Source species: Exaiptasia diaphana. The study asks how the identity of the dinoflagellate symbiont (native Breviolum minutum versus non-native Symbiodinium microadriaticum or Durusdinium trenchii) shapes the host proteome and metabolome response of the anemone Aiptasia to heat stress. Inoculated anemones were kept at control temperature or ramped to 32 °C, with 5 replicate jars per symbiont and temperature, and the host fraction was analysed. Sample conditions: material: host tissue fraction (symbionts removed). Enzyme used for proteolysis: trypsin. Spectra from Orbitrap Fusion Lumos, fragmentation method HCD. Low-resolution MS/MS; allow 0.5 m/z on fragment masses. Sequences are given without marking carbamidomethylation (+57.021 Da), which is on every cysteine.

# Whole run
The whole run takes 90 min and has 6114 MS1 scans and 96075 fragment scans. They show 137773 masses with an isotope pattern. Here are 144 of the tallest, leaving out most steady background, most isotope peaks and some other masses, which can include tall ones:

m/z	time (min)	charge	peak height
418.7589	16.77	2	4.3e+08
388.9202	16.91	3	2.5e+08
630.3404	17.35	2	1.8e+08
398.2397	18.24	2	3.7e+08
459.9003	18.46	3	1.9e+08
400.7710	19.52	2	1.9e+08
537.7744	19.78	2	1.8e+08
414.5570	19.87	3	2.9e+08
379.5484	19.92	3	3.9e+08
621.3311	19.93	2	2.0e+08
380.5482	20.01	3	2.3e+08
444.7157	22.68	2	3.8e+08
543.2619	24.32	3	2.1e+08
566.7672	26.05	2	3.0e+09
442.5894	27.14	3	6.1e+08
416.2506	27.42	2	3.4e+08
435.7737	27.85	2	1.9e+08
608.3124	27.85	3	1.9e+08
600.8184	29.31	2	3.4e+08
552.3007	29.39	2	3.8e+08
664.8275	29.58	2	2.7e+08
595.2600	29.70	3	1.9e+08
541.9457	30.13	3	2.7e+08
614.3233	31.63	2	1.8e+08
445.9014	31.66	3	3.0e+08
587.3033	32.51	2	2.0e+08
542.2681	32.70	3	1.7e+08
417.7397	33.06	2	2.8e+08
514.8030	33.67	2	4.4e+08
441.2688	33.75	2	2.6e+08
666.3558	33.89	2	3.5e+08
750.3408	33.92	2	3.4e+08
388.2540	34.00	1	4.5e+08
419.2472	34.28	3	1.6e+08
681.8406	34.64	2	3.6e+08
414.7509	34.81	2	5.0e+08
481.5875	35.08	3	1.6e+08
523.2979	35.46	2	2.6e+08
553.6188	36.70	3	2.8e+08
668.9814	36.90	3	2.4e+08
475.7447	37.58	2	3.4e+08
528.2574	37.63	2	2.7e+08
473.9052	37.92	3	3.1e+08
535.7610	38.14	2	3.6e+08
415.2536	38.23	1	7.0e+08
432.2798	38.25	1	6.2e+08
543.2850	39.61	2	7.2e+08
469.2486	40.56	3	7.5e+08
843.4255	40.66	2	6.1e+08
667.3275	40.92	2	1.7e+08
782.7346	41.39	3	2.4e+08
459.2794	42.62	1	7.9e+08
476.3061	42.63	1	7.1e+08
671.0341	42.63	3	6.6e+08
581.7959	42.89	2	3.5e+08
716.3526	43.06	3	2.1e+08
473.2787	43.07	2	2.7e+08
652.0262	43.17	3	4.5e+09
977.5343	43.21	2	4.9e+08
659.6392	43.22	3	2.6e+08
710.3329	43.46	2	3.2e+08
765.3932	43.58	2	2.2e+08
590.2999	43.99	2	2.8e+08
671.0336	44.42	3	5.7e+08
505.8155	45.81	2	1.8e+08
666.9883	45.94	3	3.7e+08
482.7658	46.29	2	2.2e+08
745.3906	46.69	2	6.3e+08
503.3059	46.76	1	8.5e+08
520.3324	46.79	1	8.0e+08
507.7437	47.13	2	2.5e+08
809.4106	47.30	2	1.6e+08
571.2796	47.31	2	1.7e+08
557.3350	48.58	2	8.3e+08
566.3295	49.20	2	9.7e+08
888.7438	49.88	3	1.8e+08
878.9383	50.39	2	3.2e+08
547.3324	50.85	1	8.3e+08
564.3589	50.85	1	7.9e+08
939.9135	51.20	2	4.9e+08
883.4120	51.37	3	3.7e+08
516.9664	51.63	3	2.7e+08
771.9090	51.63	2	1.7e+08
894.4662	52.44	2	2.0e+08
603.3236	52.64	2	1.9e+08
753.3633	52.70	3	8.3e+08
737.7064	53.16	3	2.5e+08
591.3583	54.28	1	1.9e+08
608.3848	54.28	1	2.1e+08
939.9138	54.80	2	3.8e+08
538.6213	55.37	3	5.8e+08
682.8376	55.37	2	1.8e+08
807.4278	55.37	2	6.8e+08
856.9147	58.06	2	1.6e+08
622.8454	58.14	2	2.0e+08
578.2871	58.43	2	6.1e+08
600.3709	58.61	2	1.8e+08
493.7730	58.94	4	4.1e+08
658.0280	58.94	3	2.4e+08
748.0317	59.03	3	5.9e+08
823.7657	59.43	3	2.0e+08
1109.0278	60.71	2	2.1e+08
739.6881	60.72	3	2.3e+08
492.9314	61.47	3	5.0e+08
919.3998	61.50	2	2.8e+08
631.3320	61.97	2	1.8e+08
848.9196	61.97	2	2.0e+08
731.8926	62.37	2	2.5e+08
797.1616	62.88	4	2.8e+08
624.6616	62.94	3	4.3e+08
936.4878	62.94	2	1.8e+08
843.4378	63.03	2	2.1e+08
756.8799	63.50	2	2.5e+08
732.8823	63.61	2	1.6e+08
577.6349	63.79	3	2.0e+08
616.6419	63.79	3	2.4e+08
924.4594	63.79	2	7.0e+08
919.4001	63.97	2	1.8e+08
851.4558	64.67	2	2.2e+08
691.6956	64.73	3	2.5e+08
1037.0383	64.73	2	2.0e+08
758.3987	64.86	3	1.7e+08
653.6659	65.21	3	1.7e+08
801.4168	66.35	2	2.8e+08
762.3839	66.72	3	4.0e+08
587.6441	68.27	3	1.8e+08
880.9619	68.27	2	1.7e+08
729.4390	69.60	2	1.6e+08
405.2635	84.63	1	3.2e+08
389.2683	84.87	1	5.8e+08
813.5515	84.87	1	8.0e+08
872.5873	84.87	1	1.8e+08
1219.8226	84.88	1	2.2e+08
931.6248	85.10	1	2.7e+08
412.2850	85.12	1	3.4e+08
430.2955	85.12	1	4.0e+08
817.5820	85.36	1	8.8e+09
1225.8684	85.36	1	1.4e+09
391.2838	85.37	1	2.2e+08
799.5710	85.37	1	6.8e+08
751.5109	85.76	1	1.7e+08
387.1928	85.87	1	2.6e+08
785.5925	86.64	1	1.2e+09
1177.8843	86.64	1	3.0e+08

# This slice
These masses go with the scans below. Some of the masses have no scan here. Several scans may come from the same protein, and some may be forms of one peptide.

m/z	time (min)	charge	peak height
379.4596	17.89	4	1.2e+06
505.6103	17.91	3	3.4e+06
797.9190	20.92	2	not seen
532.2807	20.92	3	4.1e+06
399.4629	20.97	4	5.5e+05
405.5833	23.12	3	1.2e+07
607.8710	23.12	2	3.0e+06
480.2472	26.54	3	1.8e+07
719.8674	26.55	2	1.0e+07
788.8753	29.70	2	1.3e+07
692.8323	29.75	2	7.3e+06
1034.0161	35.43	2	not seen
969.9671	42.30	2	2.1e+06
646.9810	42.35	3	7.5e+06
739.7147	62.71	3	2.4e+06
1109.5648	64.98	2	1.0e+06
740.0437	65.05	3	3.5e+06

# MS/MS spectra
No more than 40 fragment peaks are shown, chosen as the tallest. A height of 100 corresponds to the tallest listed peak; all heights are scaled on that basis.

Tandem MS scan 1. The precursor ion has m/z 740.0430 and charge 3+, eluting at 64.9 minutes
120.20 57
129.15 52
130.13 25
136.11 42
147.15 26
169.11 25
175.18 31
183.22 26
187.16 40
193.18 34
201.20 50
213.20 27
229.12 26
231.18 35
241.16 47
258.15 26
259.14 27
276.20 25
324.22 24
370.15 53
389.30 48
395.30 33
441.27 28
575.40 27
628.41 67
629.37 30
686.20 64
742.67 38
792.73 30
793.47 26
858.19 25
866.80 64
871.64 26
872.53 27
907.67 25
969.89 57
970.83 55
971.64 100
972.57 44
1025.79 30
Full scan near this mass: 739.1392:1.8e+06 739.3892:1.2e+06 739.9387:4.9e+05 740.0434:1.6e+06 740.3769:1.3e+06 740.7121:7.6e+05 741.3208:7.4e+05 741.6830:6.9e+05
Candidate sequences:
* EEEVFTLN[Deamidated]GKYEYLILEK (confidence 95%)
Ion assignments: 120.20 imm(F), 129.15 y1-H2O, 136.11 imm(Y), 147.15 y1, 231.18 a2, 258.15 y2-H2O, 259.14 b2, 276.20 y2, 370.15 b3-H2O, 389.30 y3, 628.41 y10++, 686.20 y11++, 742.67 y12++, 792.73 y13++, 866.80 y14++, 907.67 y7 or y15-NH3++

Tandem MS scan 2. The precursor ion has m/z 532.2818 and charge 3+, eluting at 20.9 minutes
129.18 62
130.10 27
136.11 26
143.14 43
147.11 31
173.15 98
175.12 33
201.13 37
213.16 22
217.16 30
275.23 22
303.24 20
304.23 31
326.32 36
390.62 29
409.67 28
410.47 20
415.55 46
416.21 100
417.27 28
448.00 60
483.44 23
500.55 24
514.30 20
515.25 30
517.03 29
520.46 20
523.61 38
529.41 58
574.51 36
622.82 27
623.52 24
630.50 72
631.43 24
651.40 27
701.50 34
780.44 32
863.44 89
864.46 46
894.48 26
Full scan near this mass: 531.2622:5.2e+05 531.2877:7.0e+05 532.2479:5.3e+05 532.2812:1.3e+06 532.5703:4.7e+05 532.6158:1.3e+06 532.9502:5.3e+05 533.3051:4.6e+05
Candidate sequences:
* RHLEDENATLLQR (confidence 99%)
Ion assignments: 129.18 a1, 175.12 y1, 303.24 y2, 326.32 b5++, 390.62 b6++, 416.21 y3, 417.27 y3 isotope, 448.00 b7++, 483.44 b8++, 529.41 y4, 630.50 y5, 631.43 y5 isotope, 651.40 b5 or y11++, 701.50 y6, 780.44 b6, 894.48 b7

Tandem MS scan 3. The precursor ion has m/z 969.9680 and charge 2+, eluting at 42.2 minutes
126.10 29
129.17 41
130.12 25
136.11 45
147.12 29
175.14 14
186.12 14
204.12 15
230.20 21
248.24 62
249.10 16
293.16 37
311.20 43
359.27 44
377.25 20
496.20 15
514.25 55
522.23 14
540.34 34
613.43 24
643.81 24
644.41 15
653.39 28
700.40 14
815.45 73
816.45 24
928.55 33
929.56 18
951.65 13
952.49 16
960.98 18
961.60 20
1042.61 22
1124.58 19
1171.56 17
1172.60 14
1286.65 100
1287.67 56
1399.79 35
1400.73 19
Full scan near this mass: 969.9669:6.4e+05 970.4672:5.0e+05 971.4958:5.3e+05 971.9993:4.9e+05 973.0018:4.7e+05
Candidate sequences:
* LRDEVSDLNEDLYETK (confidence 99%)
Ion assignments: 129.17 y1-H2O, 136.11 imm(Y), 147.12 y1, 230.20 y2-H2O, 248.24 y2, 359.27 y3-H2O, 377.25 y3, 496.20 b4-H2O, 514.25 b4, 522.23 y4-H2O or b9++, 540.34 y4, 613.43 b5, 643.81 b11++, 653.39 y5, 700.40 b6, 815.45 b7, 816.45 b7 isotope, 928.55 b8, 929.56 b8 isotope, 960.98 prec-H2O++, 1042.61 b9, 1124.58 y9, 1171.56 b10, 1172.60 b10 isotope, 1286.65 b11, 1287.67 b11 isotope, 1399.79 b12, 1400.73 b12 isotope

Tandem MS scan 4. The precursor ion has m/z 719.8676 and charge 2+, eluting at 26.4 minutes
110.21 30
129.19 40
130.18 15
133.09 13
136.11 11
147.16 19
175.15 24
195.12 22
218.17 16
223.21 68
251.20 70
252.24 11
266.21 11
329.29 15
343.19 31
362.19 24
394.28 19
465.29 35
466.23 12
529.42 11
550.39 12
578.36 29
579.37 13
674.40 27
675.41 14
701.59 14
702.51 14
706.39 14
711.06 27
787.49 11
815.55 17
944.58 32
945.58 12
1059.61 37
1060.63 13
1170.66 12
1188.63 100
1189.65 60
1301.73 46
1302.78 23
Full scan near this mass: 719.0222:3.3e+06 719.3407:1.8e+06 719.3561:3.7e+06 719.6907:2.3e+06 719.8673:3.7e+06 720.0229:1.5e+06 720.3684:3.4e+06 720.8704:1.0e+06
Against scan 2, the neutral mass is about 156.10 Da lighter. Recurring here: that scan's y1, y4 and y6.
Candidate sequences:
* HLEDENATLLQR (confidence 99%)
Ion assignments: 175.15 y1, 223.21 a2, 251.20 b2, 362.19 b3-H2O, 529.42 y4, 701.59 y6, 711.06 prec-H2O++, 815.55 y7, 944.58 y8, 945.58 y8 isotope, 1059.61 y9, 1060.63 y9 isotope, 1170.66 y10-H2O, 1188.63 y10, 1189.65 y10 isotope, 1301.73 y11, 1302.78 y11 isotope

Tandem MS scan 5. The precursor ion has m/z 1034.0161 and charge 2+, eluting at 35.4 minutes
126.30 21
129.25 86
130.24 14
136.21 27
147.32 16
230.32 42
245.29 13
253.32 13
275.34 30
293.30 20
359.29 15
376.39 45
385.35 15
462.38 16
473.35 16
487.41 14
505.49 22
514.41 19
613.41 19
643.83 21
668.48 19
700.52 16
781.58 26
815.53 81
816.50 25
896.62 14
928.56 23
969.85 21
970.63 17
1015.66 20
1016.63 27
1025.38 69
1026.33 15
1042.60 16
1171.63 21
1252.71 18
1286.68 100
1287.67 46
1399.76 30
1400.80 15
Against scan 3, the neutral mass is about 128.10 Da heavier. Shared peaks include that scan's b6, b7, b8, b9, b10, b11, b12 and y1. Moved by the same mass: that scan's y2 to 376.39 (y3 here), y3 to 505.49 (y4 here), y4 to 668.48 (y5 here), y5 to 781.58 (y6 here), y9 to 1252.71 (y10 here).
Candidate sequences:
* LRDEVSDLNEDLYETKK (confidence 99%)
Ion assignments: 129.25 y1-H2O, 136.21 imm(Y), 147.32 y1, 253.32 b2-NH3, 275.34 y2, 359.29 y3-NH3, 376.39 y3, 385.35 b3, 487.41 y4-H2O, 505.49 y4, 514.41 b4, 613.41 b5, 668.48 y5, 700.52 b6, 781.58 y6, 815.53 b7, 816.50 b7 isotope, 896.62 y7, 928.56 b8, 1025.38 prec-H2O++, 1042.60 b9, 1171.63 b10, 1252.71 y10, 1286.68 b11, 1287.67 b11 isotope, 1399.76 b12, 1400.80 b12 isotope

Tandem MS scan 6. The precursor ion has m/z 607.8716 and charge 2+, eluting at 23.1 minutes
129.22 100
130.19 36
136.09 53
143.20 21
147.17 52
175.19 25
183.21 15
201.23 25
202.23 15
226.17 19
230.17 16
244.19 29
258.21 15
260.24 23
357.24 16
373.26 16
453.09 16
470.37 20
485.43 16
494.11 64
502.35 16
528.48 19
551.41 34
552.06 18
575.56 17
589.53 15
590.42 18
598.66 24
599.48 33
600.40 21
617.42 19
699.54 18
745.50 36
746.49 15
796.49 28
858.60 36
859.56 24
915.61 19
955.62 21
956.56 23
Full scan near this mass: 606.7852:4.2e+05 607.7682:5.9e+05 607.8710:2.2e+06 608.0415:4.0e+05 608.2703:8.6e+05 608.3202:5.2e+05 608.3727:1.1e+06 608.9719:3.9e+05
Candidate sequences:
* IDKLKDELLK (confidence 99%)
Ion assignments: 129.22 y1-H2O, 147.17 y1, 201.23 a2, 260.24 y2, 357.24 b3, 373.26 y3 or y6++, 470.37 b4, 494.11 y8++, 502.35 y4, 551.41 y9++, 617.42 y5, 745.50 y6, 746.49 y6 isotope, 858.60 y7, 859.56 y7 isotope, 955.62 b8

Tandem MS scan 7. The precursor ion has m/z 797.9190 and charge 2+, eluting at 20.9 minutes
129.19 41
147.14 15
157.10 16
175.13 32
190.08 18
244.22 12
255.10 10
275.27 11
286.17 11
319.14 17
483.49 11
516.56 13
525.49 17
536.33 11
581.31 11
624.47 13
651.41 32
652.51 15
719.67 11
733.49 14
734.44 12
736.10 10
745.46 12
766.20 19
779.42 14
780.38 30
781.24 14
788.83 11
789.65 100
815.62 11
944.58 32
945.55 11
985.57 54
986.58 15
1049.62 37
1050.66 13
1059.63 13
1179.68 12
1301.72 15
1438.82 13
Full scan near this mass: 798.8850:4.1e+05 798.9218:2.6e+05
The same neutral mass as scan 2, in a different charge state and at about the same time. The peaks in common include scan 2's b6, b8++ and y1.
Candidate sequences:
* RHLEDENATLLQR (confidence 99%)
Ion assignments: 129.19 a1, 157.10 y1-H2O, 175.13 y1, 286.17 y2-NH3, 483.49 b8++, 536.33 b4, 651.41 b5, 652.51 b5 isotope, 780.38 b6, 781.24 b6 isotope, 788.83 prec-H2O++, 815.62 y7, 944.58 y8, 945.55 y8 isotope, 1059.63 y9, 1179.68 b10, 1301.72 y11, 1438.82 y12

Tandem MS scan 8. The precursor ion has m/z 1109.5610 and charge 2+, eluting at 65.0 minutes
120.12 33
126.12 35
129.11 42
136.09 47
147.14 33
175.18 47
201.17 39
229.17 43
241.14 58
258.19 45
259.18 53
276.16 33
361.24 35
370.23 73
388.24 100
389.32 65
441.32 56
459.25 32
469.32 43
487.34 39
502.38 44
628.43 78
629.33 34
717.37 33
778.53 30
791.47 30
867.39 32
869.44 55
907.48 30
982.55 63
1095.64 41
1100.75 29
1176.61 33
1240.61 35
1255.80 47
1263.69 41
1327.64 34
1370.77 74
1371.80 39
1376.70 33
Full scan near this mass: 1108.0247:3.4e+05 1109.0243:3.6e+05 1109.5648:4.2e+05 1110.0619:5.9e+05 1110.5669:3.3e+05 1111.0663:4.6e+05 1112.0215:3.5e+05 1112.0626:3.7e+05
Same neutral mass as scan 1, at another charge and at about the same time. The peaks in common include that scan's b2, y1, y2, y3 and y10++.
Candidate sequences:
* EEEVFTLN[Deamidated]GKYEYLILEK (confidence 99%)
Ion assignments: 120.12 imm(F), 129.11 y1-H2O, 136.09 imm(Y), 147.14 y1, 241.14 b2-H2O, 259.18 b2, 276.16 y2, 370.23 b3-H2O, 388.24 b3, 389.32 y3, 459.25 a4, 469.32 b4-H2O, 487.34 b4, 502.38 y4, 628.43 y10++, 717.37 b6-H2O, 778.53 y6, 907.48 y7, 1100.75 prec-H2O++, 1255.80 y10, 1370.77 y11, 1371.80 y11 isotope

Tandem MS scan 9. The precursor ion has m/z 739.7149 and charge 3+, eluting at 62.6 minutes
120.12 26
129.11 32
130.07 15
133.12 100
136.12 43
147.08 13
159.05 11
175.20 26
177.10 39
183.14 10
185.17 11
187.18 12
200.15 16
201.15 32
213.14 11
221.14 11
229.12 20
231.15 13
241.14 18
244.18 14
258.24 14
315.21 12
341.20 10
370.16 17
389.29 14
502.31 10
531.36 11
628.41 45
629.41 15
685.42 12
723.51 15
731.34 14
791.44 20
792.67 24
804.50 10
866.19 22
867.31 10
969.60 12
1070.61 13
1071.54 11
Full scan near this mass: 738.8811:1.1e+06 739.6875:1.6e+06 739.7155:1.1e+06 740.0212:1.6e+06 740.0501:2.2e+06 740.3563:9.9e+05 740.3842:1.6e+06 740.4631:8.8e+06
Relative to scan 1, the neutral mass is about 0.98 Da lighter. Recurring here: scan 1's y1, y3, y10++ and y13++.
Candidate sequences:
* EEEVFTLNGKYEYLILEK (confidence 90%)
Ion assignments: 120.12 imm(F), 129.11 y1-H2O, 136.12 imm(Y), 147.08 y1, 231.15 a2, 241.14 b2-H2O, 258.24 y2-H2O, 370.16 b3-H2O, 389.29 y3, 502.31 y4, 628.41 y10++, 685.42 y11++, 792.67 y13++, 866.19 y14++, 1070.61 y8, 1071.54 y8 isotope

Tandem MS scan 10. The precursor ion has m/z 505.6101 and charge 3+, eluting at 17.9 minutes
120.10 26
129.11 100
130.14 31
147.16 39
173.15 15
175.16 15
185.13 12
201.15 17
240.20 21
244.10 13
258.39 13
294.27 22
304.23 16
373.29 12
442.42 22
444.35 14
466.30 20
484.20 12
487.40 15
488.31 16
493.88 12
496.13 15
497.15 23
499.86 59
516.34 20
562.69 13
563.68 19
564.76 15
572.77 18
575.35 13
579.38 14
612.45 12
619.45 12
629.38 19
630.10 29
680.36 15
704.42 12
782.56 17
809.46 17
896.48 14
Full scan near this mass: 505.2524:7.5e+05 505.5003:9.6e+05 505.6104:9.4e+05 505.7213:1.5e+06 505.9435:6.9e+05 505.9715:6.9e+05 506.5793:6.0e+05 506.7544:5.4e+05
Candidate sequences:
* EKLQEENRDLLK (confidence 85%)
Ion assignments: 129.11 y1-H2O, 147.16 y1, 240.20 b2-H2O, 373.29 y3, 444.35 y7++, 488.31 y4, 499.86 prec-H2O+++, 572.77 y9++, 619.45 b10-H2O++, 629.38 y10++

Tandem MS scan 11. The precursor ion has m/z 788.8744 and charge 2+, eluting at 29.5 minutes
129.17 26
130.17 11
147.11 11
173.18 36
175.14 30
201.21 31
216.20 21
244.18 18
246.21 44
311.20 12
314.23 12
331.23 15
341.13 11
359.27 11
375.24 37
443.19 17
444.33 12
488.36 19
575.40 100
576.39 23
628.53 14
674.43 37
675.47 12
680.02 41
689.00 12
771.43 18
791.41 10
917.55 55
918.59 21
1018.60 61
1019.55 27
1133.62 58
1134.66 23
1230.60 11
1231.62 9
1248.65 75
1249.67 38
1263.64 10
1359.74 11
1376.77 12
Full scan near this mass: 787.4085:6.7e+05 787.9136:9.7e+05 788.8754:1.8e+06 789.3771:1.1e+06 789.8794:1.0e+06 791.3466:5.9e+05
Candidate sequences:
* LSQDDTENVSIEAR (confidence 99%)
Ion assignments: 173.18 a2, 175.14 y1, 201.21 b2, 246.21 y2, 311.20 b3-H2O, 375.24 y3, 488.36 y4, 575.40 y5, 576.39 y5 isotope, 674.43 y6, 675.47 y6 isotope, 680.02 y12-H2O++, 689.00 y12++, 771.43 b7-H2O or y7-NH3, 917.55 y8, 918.59 y8 isotope, 1018.60 y9, 1019.55 y9 isotope, 1133.62 y10, 1134.66 y10 isotope, 1230.60 y11-H2O, 1248.65 y11, 1249.67 y11 isotope, 1359.74 y12-NH3, 1376.77 y12

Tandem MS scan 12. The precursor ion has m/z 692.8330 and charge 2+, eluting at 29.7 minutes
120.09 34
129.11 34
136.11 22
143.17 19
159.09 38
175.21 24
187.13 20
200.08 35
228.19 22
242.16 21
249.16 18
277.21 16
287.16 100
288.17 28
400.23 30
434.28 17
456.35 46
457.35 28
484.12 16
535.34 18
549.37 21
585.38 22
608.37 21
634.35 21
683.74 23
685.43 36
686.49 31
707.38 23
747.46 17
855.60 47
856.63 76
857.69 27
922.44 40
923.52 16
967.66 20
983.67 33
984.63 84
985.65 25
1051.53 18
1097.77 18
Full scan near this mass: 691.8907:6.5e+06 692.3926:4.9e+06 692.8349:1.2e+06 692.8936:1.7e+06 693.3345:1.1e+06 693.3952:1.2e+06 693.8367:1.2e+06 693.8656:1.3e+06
Candidate sequences:
* SVFESQSADLSSK (confidence 99%)
Ion assignments: 120.09 imm(F), 129.11 y1-H2O, 159.09 a2, 187.13 b2, 434.28 y4, 549.37 y5, 683.74 prec-H2O++, 707.38 y7, 747.46 b7-H2O, 922.44 y9, 923.52 y9 isotope, 1051.53 y10

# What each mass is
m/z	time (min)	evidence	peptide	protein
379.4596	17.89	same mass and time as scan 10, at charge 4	EKLQEENRDLLK	Uncharacterized protein (A0A913XQA7)
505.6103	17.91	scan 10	EKLQEENRDLLK	Uncharacterized protein (A0A913XQA7)
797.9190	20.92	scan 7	RHLEDENATLLQR	Uncharacterized protein (A0A913XQA7)
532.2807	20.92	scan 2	RHLEDENATLLQR	Uncharacterized protein (A0A913XQA7)
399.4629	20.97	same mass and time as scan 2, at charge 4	RHLEDENATLLQR	Uncharacterized protein (A0A913XQA7)
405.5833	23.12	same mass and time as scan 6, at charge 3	IDKLKDELLK	Uncharacterized protein (A0A913XQA7)
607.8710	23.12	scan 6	IDKLKDELLK	Uncharacterized protein (A0A913XQA7)
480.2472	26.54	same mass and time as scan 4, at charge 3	HLEDENATLLQR	Uncharacterized protein (A0A913XQA7)
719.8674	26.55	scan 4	HLEDENATLLQR	Uncharacterized protein (A0A913XQA7)
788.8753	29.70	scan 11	LSQDDTENVSIEAR	Uncharacterized protein (A0A913XQA7)
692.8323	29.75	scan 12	SVFESQSADLSSK	Uncharacterized protein (A0A913XQA7)
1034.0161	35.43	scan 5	LRDEVSDLNEDLYETKK	Uncharacterized protein (A0A913XQA7)
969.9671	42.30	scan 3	LRDEVSDLNEDLYETK	Uncharacterized protein (A0A913XQA7)
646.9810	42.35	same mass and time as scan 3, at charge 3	LRDEVSDLNEDLYETK	Uncharacterized protein (A0A913XQA7)
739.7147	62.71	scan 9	EEEVFTLNGKYEYLILEK	Uncharacterized protein (A0A913XQA7)
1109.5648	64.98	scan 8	EEEVFTLN[Deamidated]GKYEYLILEK	Uncharacterized protein (A0A913XQA7)
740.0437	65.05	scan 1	EEEVFTLN[Deamidated]GKYEYLILEK	Uncharacterized protein (A0A913XQA7)

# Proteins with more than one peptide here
- Scans 1, 2, 3, 4, 5, 6, 7, 8, 9, 10, 11 and 12: 9 peptides of Uncharacterized protein (A0A913XQA7). These scans cover residues 410-439, 450-463, 484-506, 512-524 and 563-579 of its 2799 residues.